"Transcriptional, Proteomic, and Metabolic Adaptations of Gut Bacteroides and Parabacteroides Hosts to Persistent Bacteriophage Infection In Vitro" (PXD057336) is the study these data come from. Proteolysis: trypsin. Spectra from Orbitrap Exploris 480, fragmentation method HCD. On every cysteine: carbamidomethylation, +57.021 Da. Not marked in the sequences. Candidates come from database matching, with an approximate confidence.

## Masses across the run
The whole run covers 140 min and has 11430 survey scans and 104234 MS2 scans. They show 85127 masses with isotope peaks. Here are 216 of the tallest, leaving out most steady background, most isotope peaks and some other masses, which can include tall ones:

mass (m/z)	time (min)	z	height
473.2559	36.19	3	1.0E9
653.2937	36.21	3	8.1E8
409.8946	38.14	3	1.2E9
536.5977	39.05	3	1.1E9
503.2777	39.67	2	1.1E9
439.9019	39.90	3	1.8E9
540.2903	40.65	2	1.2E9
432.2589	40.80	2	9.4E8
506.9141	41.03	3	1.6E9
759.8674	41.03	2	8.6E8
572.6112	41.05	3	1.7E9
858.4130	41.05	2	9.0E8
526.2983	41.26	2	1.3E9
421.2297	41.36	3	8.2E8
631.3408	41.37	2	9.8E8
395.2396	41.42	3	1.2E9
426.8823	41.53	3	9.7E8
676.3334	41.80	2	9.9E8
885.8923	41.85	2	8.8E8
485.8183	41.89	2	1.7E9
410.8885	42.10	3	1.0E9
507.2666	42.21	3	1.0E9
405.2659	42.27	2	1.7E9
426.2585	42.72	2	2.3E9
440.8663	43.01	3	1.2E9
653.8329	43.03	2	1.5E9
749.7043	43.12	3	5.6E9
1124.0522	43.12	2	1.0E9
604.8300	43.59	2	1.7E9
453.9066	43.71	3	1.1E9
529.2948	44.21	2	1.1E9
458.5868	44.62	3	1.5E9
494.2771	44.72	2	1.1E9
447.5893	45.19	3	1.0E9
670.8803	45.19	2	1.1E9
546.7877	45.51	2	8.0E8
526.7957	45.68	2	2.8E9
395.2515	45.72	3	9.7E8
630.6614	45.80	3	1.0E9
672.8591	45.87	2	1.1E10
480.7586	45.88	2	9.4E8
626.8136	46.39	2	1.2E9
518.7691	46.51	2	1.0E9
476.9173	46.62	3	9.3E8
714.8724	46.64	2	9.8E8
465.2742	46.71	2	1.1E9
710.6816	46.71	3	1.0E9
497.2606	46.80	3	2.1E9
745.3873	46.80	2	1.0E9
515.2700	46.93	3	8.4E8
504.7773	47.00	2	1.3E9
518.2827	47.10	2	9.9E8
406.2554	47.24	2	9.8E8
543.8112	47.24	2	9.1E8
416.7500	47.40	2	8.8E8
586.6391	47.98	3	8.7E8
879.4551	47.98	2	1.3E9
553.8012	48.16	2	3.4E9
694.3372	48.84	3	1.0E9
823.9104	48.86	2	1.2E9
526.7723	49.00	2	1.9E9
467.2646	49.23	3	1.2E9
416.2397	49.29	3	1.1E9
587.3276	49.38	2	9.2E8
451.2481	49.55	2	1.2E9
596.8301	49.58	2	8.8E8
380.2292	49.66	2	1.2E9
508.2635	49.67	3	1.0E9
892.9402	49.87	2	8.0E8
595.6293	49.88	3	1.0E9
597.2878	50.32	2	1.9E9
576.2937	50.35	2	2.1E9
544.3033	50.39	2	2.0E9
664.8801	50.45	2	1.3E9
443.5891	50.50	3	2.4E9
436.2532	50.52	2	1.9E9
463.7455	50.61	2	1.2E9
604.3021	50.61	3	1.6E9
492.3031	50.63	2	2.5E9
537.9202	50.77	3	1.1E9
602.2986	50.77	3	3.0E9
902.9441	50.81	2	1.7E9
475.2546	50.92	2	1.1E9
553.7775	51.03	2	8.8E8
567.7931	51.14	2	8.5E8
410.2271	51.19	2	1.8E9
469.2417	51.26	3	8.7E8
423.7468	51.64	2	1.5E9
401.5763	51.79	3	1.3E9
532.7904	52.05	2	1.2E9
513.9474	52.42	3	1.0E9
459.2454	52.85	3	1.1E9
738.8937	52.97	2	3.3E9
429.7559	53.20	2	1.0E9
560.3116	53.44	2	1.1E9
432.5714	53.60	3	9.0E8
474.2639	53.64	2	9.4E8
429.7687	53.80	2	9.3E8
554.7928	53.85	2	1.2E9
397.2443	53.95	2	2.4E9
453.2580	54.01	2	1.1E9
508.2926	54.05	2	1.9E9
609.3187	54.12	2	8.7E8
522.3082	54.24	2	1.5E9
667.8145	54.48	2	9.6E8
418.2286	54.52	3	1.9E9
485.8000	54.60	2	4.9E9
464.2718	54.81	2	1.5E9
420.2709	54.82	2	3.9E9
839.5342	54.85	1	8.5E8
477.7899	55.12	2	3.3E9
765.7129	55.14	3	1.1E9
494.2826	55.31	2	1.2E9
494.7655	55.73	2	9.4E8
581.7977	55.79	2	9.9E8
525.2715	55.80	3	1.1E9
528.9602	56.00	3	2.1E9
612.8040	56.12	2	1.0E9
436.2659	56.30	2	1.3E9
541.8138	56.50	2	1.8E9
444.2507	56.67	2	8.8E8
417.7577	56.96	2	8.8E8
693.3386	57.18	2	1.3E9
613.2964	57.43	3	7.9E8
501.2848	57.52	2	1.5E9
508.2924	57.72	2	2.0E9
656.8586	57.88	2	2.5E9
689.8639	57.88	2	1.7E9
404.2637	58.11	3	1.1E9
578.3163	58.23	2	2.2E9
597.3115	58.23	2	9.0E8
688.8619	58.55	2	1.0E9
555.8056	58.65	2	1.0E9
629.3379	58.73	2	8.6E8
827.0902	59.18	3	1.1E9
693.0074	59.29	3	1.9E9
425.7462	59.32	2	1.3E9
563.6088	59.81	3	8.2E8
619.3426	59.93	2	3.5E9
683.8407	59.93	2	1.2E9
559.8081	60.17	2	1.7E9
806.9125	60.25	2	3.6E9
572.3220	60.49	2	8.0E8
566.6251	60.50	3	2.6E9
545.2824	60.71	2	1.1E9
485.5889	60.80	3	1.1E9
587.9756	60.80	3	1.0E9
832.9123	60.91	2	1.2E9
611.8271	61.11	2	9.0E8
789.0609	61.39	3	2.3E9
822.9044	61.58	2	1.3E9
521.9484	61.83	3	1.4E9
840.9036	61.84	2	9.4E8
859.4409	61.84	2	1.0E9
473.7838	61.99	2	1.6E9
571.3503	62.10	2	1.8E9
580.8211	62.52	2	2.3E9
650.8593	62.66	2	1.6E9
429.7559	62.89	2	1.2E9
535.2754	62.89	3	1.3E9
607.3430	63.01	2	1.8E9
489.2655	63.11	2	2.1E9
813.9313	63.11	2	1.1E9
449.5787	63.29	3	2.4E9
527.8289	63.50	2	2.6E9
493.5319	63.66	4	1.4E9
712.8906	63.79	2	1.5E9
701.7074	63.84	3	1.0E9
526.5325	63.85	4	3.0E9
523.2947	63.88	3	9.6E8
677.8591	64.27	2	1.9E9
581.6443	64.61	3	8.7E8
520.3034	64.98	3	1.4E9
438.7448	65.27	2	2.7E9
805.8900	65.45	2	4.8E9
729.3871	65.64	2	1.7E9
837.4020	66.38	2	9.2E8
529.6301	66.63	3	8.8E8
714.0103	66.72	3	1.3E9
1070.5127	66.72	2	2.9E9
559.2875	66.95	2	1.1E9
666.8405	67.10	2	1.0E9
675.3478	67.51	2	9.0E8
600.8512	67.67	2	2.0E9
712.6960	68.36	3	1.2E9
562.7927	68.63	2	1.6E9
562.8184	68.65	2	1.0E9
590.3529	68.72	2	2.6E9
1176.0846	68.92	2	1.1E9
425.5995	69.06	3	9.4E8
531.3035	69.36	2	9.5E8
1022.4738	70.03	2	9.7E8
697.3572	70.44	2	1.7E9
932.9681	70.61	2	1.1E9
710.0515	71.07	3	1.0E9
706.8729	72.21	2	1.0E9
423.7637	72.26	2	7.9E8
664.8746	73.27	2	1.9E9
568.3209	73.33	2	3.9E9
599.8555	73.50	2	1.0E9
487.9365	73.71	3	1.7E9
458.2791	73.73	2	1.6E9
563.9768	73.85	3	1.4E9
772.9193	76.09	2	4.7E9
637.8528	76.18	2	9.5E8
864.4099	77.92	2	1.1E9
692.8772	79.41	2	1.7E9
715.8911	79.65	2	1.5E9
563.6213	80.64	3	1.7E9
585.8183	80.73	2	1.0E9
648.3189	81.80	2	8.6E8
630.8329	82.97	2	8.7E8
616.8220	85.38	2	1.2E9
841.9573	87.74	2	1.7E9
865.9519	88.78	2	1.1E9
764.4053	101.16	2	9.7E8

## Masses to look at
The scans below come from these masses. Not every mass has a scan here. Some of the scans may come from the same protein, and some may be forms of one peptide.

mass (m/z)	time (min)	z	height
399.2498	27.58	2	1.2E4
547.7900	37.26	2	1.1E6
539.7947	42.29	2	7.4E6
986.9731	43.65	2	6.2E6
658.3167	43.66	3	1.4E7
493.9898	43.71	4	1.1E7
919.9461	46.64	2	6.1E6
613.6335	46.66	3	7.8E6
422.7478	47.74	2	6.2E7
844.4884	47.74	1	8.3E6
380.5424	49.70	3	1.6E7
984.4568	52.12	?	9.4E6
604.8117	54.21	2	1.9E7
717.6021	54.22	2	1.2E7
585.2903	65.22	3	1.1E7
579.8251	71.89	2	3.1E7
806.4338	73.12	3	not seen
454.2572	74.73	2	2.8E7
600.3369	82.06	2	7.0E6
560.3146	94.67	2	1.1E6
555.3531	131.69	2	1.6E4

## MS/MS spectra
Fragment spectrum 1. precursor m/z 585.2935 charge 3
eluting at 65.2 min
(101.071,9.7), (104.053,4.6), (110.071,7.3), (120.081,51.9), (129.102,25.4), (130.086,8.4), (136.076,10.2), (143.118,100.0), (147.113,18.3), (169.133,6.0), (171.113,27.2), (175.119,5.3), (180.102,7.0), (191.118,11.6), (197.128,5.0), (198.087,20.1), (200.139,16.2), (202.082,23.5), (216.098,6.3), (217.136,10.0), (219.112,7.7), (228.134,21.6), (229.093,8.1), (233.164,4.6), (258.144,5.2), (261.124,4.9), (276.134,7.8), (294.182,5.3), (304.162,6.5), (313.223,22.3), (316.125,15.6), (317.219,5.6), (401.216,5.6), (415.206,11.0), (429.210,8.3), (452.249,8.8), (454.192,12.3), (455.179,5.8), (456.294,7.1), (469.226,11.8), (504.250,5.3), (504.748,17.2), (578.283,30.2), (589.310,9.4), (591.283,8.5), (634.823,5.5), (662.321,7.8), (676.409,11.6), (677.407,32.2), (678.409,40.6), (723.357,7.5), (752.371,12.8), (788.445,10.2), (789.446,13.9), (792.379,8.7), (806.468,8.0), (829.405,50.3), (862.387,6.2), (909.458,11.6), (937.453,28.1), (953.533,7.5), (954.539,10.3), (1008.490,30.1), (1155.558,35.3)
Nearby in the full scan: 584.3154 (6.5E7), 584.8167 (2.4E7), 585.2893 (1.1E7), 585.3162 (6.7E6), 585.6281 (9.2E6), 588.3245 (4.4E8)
Explained peaks: Imm-Q = 101.07; Imm-H = 110.07; Imm-F = 120.08; y1-H2O = 129.10; y1-NH3 = 130.09; Imm-Y = 136.08; a2 = 143.12; y1 = 147.11; b2 = 171.11; internal FA-CO = 191.12; internal NI-CO = 200.14; internal SN = 202.08; internal FA = 219.11; internal NI = 228.13; internal NN = 229.09; b3 = 258.14; internal FAG = 276.13; y2 = 294.18; internal SNN = 316.13; internal LSNN = 429.21; y4 = 452.25; y8^2 = 469.23; y9^2 = 504.75; y10^2 = 578.28; y5 = 589.31; y11^2 = 634.82; y6 = 752.37; y14^2 = 792.38; y8 = 937.45; y9 = 1008.49; y10 = 1155.56
Rank 1: GLSNNIFAGQYHSAFK (near certain, 99%)
From: DUF58 domain-containing protein (DW712_12770, A0A139KQL0, Bacteroides intestinalis)

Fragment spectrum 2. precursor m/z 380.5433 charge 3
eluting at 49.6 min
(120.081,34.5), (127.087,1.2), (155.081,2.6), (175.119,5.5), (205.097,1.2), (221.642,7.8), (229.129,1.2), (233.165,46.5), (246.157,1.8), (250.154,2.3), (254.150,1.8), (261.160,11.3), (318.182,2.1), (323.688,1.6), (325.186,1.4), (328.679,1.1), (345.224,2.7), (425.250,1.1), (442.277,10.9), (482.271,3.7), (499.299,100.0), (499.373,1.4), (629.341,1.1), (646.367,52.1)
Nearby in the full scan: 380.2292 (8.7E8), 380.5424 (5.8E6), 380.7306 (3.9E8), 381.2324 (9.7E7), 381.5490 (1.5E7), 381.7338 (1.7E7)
Explained peaks: no assignments
Rank 1: no peptide assigned
A peptide near this m/z would explain some peaks: IFGPVAR, charge 2, m/z 380.23; its peaks: y1 = 175.12; y2 = 246.16; b2 = 261.16; b3 = 318.18; y3 = 345.22; y4 = 442.28; y5 = 499.30; y6 = 646.37

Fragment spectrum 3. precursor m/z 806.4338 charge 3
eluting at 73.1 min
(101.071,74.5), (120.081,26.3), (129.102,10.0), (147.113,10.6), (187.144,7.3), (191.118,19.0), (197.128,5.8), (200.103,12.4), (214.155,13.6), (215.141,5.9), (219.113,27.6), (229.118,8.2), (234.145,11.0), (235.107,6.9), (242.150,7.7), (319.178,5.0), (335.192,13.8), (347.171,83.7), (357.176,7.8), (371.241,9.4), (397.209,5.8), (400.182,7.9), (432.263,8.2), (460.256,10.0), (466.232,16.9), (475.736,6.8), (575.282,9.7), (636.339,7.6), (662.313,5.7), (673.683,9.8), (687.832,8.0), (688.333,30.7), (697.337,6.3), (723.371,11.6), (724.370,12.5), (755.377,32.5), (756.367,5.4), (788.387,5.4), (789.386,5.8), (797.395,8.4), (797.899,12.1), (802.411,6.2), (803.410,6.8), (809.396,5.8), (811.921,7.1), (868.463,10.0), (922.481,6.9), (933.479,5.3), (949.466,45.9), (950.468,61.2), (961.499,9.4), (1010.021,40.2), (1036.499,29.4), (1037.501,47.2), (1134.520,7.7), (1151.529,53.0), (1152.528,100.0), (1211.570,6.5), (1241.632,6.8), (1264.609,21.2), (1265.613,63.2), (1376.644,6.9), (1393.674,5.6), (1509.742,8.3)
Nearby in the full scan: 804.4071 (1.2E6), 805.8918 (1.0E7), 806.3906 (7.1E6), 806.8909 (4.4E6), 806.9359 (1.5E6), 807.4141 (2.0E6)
Explained peaks: no assignments
Rank 1: no peptide assigned
A peptide near this m/z would explain some peaks: FAQIDSPESGIMTSK, charge 2, m/z 805.89; its peaks: y1 = 147.11; b2 = 219.11; y2 = 234.15; y3 = 335.19; b3 = 347.17; b4 = 460.26; y4 = 466.23; b5 = 575.28; y6 = 636.34; b6 = 662.31; y7 = 723.37; y9 = 949.47; y10 = 1036.50; y11 = 1151.53; y12 = 1264.61

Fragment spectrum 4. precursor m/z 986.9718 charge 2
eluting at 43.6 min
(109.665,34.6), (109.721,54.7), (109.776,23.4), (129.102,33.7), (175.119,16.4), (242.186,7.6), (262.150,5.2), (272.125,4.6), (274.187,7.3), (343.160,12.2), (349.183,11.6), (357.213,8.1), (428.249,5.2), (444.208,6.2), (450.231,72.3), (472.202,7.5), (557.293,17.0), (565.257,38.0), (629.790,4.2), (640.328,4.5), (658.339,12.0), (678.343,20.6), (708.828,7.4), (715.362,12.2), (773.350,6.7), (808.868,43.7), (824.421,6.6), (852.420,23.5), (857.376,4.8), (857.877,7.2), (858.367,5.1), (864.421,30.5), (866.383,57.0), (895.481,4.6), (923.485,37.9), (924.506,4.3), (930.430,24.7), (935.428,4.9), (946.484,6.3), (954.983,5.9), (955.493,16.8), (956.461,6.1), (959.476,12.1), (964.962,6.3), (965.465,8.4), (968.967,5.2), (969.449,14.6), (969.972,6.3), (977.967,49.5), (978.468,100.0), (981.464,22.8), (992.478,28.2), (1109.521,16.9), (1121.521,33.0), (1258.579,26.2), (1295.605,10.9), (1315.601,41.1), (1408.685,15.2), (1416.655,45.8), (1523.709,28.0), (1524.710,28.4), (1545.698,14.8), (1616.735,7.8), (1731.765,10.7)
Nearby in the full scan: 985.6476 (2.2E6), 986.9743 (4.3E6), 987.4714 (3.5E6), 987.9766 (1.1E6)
Explained peaks: y1 = 175.12; b2 = 242.19; y2 = 262.15; y3 = 349.18; b3 = 357.21; b4 = 428.25; internal KDAE = 444.21; y4 = 450.23; b5 = 557.29; y5 = 565.26; y10^2 = 629.79; b6-H2O = 640.33; b6 = 658.34; y6 = 678.34; y12^2 = 708.83; b7 = 715.36; y13^2 = 773.35; y14^2 = 808.87; a8 = 824.42; b8 = 852.42; y15-H2O^2 = 857.38; y15-H2O^2 isotope = 857.88; y7 = 864.42; y15^2 = 866.38; y16^2 = 930.43; p-H2O^2 = 977.97; p-H2O^2 isotope = 978.47; b9 = 981.46; y8 = 992.48; b10 = 1109.52; y9 = 1121.52; y10 = 1258.58; b11 = 1295.61; y11 = 1315.60; b12 = 1408.69; y12 = 1416.66; b13 = 1523.71; b13 isotope = 1524.71; y13 = 1545.70; y14 = 1616.74; y15 = 1731.77
Rank 1: IKDAETGHEQWIDTSSR (near certain, 99%)
From: DUF58 domain-containing protein (DW712_12770, A0A139KQL0, Bacteroides intestinalis)

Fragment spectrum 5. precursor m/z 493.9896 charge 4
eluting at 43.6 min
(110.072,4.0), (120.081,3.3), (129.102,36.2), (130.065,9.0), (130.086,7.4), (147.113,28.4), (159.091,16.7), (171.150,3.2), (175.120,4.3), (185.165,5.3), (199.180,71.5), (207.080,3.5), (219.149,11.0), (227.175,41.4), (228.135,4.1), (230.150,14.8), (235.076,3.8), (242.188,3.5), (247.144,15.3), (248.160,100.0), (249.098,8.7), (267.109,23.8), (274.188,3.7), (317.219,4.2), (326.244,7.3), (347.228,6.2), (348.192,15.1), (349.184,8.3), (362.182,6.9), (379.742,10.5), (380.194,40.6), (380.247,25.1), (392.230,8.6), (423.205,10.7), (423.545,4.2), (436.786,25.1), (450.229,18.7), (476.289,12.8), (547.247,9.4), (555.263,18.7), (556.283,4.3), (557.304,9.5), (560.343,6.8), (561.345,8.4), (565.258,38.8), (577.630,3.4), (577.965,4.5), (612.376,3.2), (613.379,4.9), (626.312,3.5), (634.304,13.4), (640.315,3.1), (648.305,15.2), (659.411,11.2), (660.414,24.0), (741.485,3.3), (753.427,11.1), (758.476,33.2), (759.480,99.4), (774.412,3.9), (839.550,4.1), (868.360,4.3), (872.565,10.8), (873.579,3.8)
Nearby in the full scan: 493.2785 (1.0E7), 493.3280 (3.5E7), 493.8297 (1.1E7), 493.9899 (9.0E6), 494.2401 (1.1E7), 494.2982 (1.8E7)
The same neutral mass as scan 4, at another charge and at about the same time. Recurring here: that scan's b2, y1, y3, y4 and y5.
Explained peaks: Imm-H = 110.07; Imm-W = 159.09; y1 = 175.12; b2 = 242.19; y3 = 349.18; y4 = 450.23; y5-H2O = 547.25; b10^2 = 555.26; y5 = 565.26; b11^2 = 648.31
Rank 1: IKDAETGHEQWIDTSSR (very likely, 90%)
From: DUF58 domain-containing protein (DW712_12770, A0A139KQL0, Bacteroides intestinalis)
Probable co-eluting peptide: IIVVKDAVK, charge 2, m/z 492.83; its peaks: y1 = 147.11; b2 = 227.18; y3 = 317.22; b3 = 326.24; y5 = 560.34; y6 = 659.41; y7 = 758.48

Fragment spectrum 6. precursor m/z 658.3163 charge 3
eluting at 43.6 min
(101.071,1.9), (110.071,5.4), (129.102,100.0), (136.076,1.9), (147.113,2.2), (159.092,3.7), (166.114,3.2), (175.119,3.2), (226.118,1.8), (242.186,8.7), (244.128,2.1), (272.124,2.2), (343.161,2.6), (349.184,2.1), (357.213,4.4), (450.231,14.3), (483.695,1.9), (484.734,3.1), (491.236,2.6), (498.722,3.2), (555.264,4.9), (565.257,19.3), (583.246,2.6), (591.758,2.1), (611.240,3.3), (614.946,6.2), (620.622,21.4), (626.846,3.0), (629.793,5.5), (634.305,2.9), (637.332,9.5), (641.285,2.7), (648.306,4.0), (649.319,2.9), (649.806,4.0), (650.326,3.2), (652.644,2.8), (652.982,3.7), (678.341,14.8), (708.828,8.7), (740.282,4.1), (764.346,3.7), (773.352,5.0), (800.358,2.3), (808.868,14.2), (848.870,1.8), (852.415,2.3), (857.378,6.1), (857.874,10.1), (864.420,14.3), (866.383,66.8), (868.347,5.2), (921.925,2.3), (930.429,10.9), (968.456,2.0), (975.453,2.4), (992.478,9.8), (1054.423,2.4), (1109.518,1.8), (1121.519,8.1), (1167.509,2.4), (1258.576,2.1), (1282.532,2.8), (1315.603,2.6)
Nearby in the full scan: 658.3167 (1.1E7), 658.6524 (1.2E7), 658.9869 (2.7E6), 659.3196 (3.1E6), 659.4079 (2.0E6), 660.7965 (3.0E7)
The same neutral mass as scan 4, at another charge and at about the same time. Recurring here: that scan's y10, y10^2, y11, y12^2, y13^2, y14^2, y15^2 and y16^2.
Explained peaks: Imm-Q = 101.07; Imm-H = 110.07; Imm-W = 159.09; y1 = 175.12; b2 = 242.19; internal KD = 244.13; y3 = 349.18; b3 = 357.21; y4 = 450.23; b9^2 = 491.24; b10^2 = 555.26; y5 = 565.26; y16^3 = 620.62; y10^2 = 629.79; b11^2 = 648.31; p-NH3^3 = 652.64; p-NH3^3 isotope = 652.98; y6 = 678.34; y12^2 = 708.83; y13-H2O^2 = 764.35; y13^2 = 773.35; y14-NH3^2 = 800.36; y14^2 = 808.87; b8 = 852.42; y15-H2O^2 = 857.38; y15-NH3^2 = 857.87; y7 = 864.42; y15^2 = 866.38; y16^2 = 930.43; y8-NH3 = 975.45; y8 = 992.48; b10 = 1109.52; y9 = 1121.52; y10 = 1258.58; y11 = 1315.60
Rank 1: IKDAETGHEQWIDTSSR (near certain, 99%)
From: DUF58 domain-containing protein (DW712_12770, A0A139KQL0, Bacteroides intestinalis)

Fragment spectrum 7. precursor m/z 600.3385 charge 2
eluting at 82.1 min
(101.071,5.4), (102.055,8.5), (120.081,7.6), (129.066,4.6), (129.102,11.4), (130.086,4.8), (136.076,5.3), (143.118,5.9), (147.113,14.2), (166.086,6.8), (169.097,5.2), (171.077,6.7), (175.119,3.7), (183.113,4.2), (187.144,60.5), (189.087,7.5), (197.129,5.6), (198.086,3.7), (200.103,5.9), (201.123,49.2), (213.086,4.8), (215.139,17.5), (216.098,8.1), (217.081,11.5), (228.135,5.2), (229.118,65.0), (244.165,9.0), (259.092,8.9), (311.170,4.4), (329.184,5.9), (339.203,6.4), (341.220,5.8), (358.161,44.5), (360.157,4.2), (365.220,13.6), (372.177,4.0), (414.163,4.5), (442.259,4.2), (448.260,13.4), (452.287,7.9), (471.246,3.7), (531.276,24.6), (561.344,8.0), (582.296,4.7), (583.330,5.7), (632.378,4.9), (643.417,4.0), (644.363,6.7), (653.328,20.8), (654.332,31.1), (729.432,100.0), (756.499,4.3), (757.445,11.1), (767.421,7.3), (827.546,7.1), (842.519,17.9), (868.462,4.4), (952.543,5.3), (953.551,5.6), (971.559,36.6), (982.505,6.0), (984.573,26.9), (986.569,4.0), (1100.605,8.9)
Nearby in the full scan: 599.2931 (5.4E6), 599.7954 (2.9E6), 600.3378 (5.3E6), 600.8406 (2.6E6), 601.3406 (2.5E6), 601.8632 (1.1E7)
Explained peaks: Imm-E = 102.06; y1-H2O = 129.10; y1-NH3 = 130.09; y1 = 147.11; internal PA = 169.10; a2 = 201.12; b2 = 229.12; internal EE = 259.09; internal PAIG = 339.20; b3 = 358.16; y7^2 = 365.22; internal EEL = 372.18; y4 = 448.26; internal PAIGL = 452.29; b4 = 471.25; y5 = 561.34; internal PAIGLM = 583.33; y6 = 632.38; y7 = 729.43; y8 = 842.52; y9-H2O = 953.55; y9 = 971.56; y10 = 1100.61
Rank 1: VEELPAIGLMK (near certain, 99%)
From: DUF58 domain-containing protein (DW712_12770, A0A139KQL0, Bacteroides intestinalis)
Probable co-eluting peptide: TIGGIIIPDTAK, charge 2, m/z 599.86; its peaks: b2 = 215.14; b4 = 329.18; y5 = 531.28; y6 = 644.36; y7 = 757.45; y10 = 984.57

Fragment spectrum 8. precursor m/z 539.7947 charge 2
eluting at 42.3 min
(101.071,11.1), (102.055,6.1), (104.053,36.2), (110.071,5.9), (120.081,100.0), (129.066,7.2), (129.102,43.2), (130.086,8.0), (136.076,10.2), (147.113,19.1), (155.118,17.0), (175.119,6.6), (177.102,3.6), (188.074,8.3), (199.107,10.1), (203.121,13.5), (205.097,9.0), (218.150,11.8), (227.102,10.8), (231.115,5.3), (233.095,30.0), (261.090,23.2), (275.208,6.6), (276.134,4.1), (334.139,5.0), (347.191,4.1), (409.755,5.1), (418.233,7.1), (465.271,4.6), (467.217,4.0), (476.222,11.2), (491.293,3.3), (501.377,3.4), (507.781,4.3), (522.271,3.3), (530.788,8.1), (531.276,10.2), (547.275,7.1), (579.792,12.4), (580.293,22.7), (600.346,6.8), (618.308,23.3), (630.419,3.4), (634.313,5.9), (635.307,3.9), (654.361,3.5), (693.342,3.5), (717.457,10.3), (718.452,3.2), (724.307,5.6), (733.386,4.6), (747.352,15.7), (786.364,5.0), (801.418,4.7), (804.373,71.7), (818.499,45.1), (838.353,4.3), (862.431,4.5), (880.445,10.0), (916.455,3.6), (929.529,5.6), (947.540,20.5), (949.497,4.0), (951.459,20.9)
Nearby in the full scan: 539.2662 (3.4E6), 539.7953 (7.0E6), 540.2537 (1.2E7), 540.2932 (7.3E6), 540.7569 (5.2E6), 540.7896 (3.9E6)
Explained peaks: Imm-E = 102.06; Imm-M = 104.05; y1-H2O = 129.10; y1-NH3 = 130.09; y1 = 147.11; a2 = 233.10; b2 = 261.09; y2 = 275.21; a3 = 334.14; y7^2 = 409.76; y8-H2O^2 = 465.27; y4 = 501.38; p-H2O^2 = 530.79; p-NH3^2 = 531.28; y5 = 630.42; y6 = 717.46; b7-H2O = 786.36; b7 = 804.37; y7 = 818.50; y8-H2O = 929.53; y8 = 947.54
Rank 1: METSELLKK (very likely, 90%) or METSEILKK (long shot, 10%)
These differ only by I and L, which have the same mass.
From: DUF58 domain-containing protein (DW712_12770, A0A139KQL0, Bacteroides intestinalis)
Probable co-eluting peptide: GAFGEAEAEAK, charge 2, m/z 540.25; its peaks: b2 = 129.07; y2 = 218.15; b3 = 276.13; y3 = 347.19; y4 = 418.23; y5 = 547.28; y6 = 618.31; y7 = 747.35

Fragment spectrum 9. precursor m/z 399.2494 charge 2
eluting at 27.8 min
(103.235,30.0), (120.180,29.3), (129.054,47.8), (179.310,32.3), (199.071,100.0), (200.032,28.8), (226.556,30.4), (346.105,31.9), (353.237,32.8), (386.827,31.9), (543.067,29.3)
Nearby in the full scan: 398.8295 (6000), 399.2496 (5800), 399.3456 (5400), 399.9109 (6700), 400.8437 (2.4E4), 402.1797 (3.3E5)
Explained peaks: b2 = 199.07
Rank 1: (pyro)-QSVKPKK (toss-up, 60%)
From: DUF3575 domain-containing protein (DW027_03100, A0A414G8V1, Bacteroides xylanisolvens), if the peptide is right

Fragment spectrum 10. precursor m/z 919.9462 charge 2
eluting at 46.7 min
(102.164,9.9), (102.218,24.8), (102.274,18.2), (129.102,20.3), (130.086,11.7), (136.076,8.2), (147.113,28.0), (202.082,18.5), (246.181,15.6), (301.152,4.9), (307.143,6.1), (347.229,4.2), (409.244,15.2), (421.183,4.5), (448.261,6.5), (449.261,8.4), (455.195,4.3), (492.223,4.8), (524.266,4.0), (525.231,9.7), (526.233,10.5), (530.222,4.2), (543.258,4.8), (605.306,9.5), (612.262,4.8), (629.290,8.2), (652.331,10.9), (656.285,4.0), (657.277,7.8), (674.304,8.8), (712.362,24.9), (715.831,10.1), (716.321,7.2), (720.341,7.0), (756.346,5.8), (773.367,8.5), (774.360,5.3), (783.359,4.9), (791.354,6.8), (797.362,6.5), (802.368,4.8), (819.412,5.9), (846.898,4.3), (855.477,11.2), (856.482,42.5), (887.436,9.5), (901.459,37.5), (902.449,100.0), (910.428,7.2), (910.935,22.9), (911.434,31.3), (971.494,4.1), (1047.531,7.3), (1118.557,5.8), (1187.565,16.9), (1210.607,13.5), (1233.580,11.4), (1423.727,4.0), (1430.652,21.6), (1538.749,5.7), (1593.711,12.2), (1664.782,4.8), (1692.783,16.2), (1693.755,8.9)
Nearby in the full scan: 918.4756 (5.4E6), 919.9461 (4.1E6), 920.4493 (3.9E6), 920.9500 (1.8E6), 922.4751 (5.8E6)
Explained peaks: y1-H2O = 129.10; y1-NH3 = 130.09; Imm-Y = 136.08; y1 = 147.11; b2 = 202.08; y2 = 246.18; b3 = 301.15; y3 = 409.24; y4 = 524.27; b5 = 530.22; b6-NH3 = 612.26; b6 = 629.29; y5 = 652.33; y12^2 = 712.36; b13^2 = 715.83; b7 = 716.32; b14^2 = 797.36; y14^2 = 819.41; b15^2 = 846.90; p-H2O^2 = 910.94; p-NH3^2 = 911.43; b9 = 971.49; b11 = 1187.57; y10 = 1210.61; y12 = 1423.73; b13 = 1430.65; y13 = 1538.75; b14 = 1593.71; a15 = 1664.78; b15 = 1692.78
Rank 1: SNVDNVSVRTDQDYVK (near certain, 99%)
From: DUF58 domain-containing protein (DW712_12770, A0A139KQL0, Bacteroides intestinalis)

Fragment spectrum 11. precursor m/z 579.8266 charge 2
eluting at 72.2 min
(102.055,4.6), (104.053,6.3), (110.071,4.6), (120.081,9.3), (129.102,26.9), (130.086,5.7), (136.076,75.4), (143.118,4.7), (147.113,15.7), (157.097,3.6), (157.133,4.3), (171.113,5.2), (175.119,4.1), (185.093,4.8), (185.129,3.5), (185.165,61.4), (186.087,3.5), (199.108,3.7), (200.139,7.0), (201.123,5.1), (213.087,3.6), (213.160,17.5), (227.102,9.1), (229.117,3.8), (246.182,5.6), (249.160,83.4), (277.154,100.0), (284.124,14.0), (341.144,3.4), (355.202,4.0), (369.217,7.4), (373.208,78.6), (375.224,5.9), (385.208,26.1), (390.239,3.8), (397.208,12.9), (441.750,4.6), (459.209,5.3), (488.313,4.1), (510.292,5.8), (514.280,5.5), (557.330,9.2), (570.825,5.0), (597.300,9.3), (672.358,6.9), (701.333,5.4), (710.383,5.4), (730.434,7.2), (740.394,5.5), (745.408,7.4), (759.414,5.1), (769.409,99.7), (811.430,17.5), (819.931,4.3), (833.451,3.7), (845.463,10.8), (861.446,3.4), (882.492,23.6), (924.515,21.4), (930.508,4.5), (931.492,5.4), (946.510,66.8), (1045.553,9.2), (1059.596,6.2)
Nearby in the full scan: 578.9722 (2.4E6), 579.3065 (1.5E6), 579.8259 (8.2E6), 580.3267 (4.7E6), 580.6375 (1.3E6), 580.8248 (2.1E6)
Explained peaks: Imm-E = 102.06; y1-H2O = 129.10; y1-NH3 = 130.09; Imm-Y = 136.08; y1 = 147.11; internal AI-CO = 157.13; internal PD-CO = 185.09; internal AI = 185.13; internal PE-CO = 199.11; internal PD = 213.09; internal PE = 227.10; a2 = 249.16; b2 = 277.15; internal PDA = 284.12; y3 = 373.21; y7^2 = 385.21; b3 = 390.24; internal IPDA = 397.21; y8^2 = 441.75; y9-H2O^2 = 514.28; y5 = 557.33; y6 = 672.36; y7 = 769.41; y8 = 882.49; y9 = 1045.55
Rank 1: IYIPDAIPEK (near certain, 99%)
From: N-acetyltransferase (DWZ95_08010, A0A415NBG8, Bacteroides intestinalis)
Probable co-eluting peptide: VITDELIEVK, charge 2, m/z 579.84; its peaks: b2 = 213.16; y2 = 246.18; y3 = 375.22; y6 = 730.43; y7 = 845.46; y8 = 946.51; y9 = 1059.60

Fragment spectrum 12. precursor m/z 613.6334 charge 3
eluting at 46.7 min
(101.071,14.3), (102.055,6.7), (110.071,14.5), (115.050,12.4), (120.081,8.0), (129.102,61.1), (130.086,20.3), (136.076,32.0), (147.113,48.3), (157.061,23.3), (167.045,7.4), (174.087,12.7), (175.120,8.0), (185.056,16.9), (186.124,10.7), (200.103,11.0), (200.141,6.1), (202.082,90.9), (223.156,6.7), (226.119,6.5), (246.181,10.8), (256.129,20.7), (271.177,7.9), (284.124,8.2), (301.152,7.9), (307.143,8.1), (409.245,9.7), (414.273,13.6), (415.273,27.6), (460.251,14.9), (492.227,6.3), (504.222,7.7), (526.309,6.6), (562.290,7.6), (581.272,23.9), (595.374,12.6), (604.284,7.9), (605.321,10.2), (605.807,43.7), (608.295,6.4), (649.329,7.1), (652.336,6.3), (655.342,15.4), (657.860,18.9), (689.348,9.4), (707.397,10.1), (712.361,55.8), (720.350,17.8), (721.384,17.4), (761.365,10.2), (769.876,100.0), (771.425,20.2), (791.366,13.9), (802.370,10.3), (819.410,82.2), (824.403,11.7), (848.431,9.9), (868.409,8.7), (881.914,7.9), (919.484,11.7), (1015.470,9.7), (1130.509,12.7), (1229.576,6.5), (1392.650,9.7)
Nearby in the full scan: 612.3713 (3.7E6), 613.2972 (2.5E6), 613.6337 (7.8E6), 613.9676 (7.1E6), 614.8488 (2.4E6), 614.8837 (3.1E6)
The same neutral mass as scan 10, in a different charge state and at about the same time. The peaks in common include that scan's b2, b3, y1, y2, y3, y5, y12^2 and y14^2.
Explained peaks: Imm-Q = 101.07; y1-H2O = 129.10; y1-NH3 = 130.09; Imm-Y = 136.08; y1 = 147.11; a2 = 174.09; b2-NH3 = 185.06; b2 = 202.08; y2 = 246.18; b3-NH3 = 284.12; b3 = 301.15; y3 = 409.25; y9^2 = 562.29; y10^2 = 605.81; y5 = 652.34; y11^2 = 655.34; y12^2 = 712.36; y13-NH3^2 = 761.37; y13^2 = 769.88; y14^2 = 819.41; y7 = 868.41
Rank 1: SNVDNVSVRTDQDYVK (near certain, 99%)
From: DUF58 domain-containing protein (DW712_12770, A0A139KQL0, Bacteroides intestinalis)

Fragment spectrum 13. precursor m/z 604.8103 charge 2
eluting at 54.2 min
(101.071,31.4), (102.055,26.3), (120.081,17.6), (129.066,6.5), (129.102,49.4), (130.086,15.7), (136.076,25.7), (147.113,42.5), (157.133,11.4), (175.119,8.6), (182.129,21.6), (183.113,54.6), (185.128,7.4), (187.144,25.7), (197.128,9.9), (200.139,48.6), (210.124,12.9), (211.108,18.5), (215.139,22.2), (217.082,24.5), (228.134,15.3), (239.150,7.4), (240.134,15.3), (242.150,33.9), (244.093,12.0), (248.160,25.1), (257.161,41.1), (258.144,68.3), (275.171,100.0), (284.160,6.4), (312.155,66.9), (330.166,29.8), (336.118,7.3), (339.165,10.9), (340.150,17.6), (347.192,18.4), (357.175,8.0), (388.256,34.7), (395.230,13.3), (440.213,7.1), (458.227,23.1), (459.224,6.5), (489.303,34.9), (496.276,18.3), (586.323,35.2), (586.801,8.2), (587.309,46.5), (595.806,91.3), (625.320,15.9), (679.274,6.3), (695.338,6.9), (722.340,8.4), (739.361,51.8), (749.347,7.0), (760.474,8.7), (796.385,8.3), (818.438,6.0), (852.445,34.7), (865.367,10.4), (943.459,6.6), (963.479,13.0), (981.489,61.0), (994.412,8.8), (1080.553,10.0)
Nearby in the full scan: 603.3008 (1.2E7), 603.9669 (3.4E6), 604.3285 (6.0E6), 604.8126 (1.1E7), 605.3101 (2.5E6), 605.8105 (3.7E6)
Explained peaks: a1 = 101.07; Imm-E = 102.06; Imm-F = 120.08; y1-H2O = 129.10; y1-NH3 = 130.09; y1 = 147.11; a2 = 200.14; b2-H2O = 210.12; b2-NH3 = 211.11; b2 = 228.13; y2 = 248.16; b3-H2O = 339.17; b3-NH3 = 340.15; b3 = 357.18; y3 = 395.23; internal LNET = 458.23; y4 = 496.28; p-H2O^2 = 595.81; y5 = 625.32; b6-H2O = 695.34; y6-NH3 = 722.34; y6 = 739.36; b7-H2O = 796.39; y7 = 852.45; b8-H2O = 943.46; y8-H2O = 963.48; y8 = 981.49; y9 = 1080.55
Rank 1: QVELNETFTK (near certain, 99%)
From: DUF58 domain-containing protein (DW712_12770, A0A139KQL0, Bacteroides intestinalis)

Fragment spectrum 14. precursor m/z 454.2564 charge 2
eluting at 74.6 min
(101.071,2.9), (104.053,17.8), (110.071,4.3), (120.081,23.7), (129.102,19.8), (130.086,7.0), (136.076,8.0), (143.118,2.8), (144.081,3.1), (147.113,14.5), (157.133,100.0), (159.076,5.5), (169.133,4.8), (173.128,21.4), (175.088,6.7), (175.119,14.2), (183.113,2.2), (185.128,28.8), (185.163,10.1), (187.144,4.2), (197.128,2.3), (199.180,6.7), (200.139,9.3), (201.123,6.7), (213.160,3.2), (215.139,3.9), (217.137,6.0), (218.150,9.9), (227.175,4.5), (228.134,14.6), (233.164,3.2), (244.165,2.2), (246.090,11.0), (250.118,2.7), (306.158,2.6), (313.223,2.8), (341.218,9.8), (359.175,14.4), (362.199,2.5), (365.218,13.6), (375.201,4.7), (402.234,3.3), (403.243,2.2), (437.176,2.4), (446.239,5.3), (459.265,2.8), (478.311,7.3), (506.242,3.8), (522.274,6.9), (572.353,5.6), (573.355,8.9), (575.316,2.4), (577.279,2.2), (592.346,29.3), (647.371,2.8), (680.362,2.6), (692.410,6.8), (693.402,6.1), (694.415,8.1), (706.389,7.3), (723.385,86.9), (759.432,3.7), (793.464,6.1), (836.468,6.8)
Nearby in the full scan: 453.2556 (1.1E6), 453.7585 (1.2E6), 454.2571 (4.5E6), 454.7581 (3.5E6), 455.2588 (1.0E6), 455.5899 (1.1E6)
Explained peaks: Imm-M = 104.05; Imm-F = 120.08; y1-H2O = 129.10; y1-NH3 = 130.09; y1 = 147.11; a2 = 157.13; b2 = 185.13; y2-H2O = 200.14; y2-NH3 = 201.12; y2 = 218.15; internal NL = 228.13; internal MN = 246.09; internal LMN = 359.18; y6^2 = 362.20; y3 = 365.22; internal NLF = 375.20; internal NLFA = 446.24; internal MNLF = 506.24; y5-NH3 = 575.32; y5 = 592.35; y6 = 723.39; y7 = 836.47
Rank 1: ALMNLFAK (near certain, 99%)
From: DUF58 domain-containing protein (DW712_12770, A0A139KQL0, Bacteroides intestinalis)

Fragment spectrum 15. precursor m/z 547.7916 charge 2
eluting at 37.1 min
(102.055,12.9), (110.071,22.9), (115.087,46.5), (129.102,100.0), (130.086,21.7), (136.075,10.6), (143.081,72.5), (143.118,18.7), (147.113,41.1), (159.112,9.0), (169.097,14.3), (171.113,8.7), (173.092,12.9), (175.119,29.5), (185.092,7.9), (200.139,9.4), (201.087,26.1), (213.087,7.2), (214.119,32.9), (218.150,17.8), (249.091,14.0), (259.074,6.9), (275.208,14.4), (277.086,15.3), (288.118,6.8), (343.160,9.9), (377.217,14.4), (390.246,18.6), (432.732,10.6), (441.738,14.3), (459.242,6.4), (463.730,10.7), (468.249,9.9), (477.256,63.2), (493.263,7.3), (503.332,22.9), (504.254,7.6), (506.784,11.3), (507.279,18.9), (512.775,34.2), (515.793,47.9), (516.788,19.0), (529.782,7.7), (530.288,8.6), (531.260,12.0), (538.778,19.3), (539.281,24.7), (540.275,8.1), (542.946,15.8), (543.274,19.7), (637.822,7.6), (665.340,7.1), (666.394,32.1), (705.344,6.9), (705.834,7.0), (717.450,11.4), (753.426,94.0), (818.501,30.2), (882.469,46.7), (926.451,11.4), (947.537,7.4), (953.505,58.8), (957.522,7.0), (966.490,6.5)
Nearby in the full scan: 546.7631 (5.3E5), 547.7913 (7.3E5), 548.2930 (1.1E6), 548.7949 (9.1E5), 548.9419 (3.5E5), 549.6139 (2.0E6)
Relative to scan 8, this peptide measures about 15.99 Da heavier. The peaks in common include scan 8's y1, y2, y6, y7 and y8. Shifted by that mass: that scan's b2 to 277.09.
Explained peaks: Imm-E = 102.06; y1-H2O = 129.10; y1-NH3 = 130.09; y1 = 147.11; b2-CH4SO = 213.09; a2 = 249.09; b2-H2O = 259.07; y2 = 275.21; b2 = 277.09; p-CH4SO^2 = 515.79; p-NH3^2 = 539.28; y6 = 717.45; y7 = 818.50; y8 = 947.54
Rank 1: M(ox)ETSELLKK (very likely, 90%) or M(ox)ETSEILKK (long shot, 10%)
These differ only by I and L, which have the same mass.
From: DUF58 domain-containing protein (DW712_12770, A0A139KQL0, Bacteroides intestinalis)

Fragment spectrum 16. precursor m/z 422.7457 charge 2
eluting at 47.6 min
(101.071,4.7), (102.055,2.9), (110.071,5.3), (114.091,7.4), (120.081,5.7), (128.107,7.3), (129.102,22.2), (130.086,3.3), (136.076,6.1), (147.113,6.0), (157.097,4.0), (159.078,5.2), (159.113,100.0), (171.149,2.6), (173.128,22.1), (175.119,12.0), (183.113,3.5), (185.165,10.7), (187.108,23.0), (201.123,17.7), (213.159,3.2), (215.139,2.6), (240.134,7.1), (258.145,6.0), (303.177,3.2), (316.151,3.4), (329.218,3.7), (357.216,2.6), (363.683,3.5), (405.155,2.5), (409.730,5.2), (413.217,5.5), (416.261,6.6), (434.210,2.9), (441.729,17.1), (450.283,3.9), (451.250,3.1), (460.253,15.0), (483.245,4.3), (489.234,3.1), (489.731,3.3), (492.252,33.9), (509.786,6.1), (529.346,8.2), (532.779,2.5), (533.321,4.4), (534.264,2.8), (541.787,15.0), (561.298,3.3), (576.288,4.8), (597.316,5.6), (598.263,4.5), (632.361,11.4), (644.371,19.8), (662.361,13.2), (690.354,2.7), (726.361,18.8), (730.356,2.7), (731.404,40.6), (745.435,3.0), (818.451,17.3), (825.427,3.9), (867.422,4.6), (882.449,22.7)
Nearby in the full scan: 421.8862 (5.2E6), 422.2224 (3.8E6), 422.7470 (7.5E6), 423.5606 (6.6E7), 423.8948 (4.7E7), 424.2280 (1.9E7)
Explained peaks: Imm-Q = 101.07; a2 = 173.13; y1 = 175.12; b2-H2O = 183.11; b2 = 201.12; y2 = 303.18; b3 = 316.15; y3 = 416.26; y4 = 529.35; y5 = 644.37; y6 = 731.40
Rank 1: ISDLIQR (very likely, 90%)
From: N-acetyltransferase (DWZ95_08010, A0A415NBG8, Bacteroides intestinalis)
Probable co-eluting peptide: SVVTGVEM(ox)FRK, charge 3, m/z 423.56; its peaks: y1 = 147.11; b2 = 187.11; y3 = 450.28; y4 = 597.32; y5 = 726.36; y6 = 825.43; y7 = 882.45

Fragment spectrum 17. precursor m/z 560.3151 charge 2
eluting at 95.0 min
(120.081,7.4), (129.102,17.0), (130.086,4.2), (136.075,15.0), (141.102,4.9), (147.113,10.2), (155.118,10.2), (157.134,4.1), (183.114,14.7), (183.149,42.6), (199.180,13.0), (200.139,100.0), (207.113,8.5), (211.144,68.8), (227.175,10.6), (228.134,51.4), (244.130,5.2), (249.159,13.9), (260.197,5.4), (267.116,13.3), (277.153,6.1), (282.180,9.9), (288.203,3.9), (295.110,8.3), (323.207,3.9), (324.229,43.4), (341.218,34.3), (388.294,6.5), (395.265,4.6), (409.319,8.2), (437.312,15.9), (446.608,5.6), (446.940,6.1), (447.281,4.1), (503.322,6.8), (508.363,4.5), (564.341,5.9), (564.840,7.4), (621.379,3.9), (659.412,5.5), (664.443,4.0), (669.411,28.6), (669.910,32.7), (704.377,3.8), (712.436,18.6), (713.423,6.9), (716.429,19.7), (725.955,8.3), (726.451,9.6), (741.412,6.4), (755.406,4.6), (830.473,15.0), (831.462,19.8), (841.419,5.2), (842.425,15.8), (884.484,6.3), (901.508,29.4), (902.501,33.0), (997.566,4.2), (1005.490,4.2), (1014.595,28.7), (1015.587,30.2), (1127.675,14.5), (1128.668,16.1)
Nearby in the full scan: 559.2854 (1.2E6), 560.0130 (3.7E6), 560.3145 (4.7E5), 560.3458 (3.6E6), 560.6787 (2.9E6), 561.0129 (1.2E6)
Explained peaks: Imm-Y = 136.08; a2 = 267.12; y2 = 288.20; b2 = 295.11; y6 = 712.44
Rank 1: MYLPIVDLR (long shot, 30%)
From: N-acetyltransferase (DWZ95_08010, A0A415NBG8, Bacteroides intestinalis), if the peptide is right
Probable co-eluting peptide: NLLPLIIANGGVDKIK, charge 3, m/z 560.01; its peaks: y1 = 147.11; b2 = 228.13; y2 = 260.20; b3 = 341.22; y3 = 388.29; y4 = 503.32; y6 = 659.41; b6 = 664.44; y7 = 716.43; y8 = 830.47; y9 = 901.51; y10 = 1014.60; y11 = 1127.68

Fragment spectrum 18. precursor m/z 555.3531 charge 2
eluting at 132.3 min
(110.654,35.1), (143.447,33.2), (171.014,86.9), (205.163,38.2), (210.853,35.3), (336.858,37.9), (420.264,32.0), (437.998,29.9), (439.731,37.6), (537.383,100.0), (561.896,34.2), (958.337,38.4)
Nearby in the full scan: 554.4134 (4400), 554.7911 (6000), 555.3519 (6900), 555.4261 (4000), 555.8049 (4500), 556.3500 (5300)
Explained peaks: no assignments
Rank 1: not identified

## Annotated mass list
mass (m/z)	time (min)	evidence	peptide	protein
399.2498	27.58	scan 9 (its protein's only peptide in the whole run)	(pyro)-QSVKPKK (uncertain)	DUF3575 domain-containing protein (A0A414G8V1), if the peptide is right (rests on one peptide)
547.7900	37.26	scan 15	M(ox)ETSELLKK	DUF58 domain-containing protein (A0A139KQL0)
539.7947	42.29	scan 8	METSELLKK	DUF58 domain-containing protein (A0A139KQL0)
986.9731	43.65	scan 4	IKDAETGHEQWIDTSSR	DUF58 domain-containing protein (A0A139KQL0)
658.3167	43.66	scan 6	IKDAETGHEQWIDTSSR	DUF58 domain-containing protein (A0A139KQL0)
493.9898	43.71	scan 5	IKDAETGHEQWIDTSSR	DUF58 domain-containing protein (A0A139KQL0)
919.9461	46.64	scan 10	SNVDNVSVRTDQDYVK	DUF58 domain-containing protein (A0A139KQL0)
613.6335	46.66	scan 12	SNVDNVSVRTDQDYVK	DUF58 domain-containing protein (A0A139KQL0)
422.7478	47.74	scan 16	ISDLIQR	N-acetyltransferase (A0A415NBG8)
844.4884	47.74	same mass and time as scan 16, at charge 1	ISDLIQR	N-acetyltransferase (A0A415NBG8)
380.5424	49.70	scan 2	unassigned	-
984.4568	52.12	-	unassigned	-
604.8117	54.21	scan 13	QVELNETFTK	DUF58 domain-containing protein (A0A139KQL0)
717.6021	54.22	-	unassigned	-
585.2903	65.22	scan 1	GLSNNIFAGQYHSAFK	DUF58 domain-containing protein (A0A139KQL0)
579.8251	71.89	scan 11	IYIPDAIPEK	N-acetyltransferase (A0A415NBG8)
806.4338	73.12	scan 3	unassigned	-
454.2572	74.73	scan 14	ALMNLFAK	DUF58 domain-containing protein (A0A139KQL0)
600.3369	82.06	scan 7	VEELPAIGLMK	DUF58 domain-containing protein (A0A139KQL0)
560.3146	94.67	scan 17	MYLPIVDLR (only a guess)	N-acetyltransferase (A0A415NBG8), if the peptide is right
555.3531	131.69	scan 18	unassigned	-

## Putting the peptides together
- Scans 1, 4, 5, 6, 7, 8, 10, 12, 13, 14 and 15: 7 peptides of DUF58 domain-containing protein (DW712_12770, A0A139KQL0, Bacteroides intestinalis). These scans cover residues 1-9, 19-34, 213-240 and 254-287 of its 289 residues.
- Scans 11 and 16: 2 peptides of N-acetyltransferase (DWZ95_08010, A0A415NBG8, Bacteroides intestinalis). These scans cover residues 175-184 and 188-194 of its 378 residues. Scan 17 may belong here too.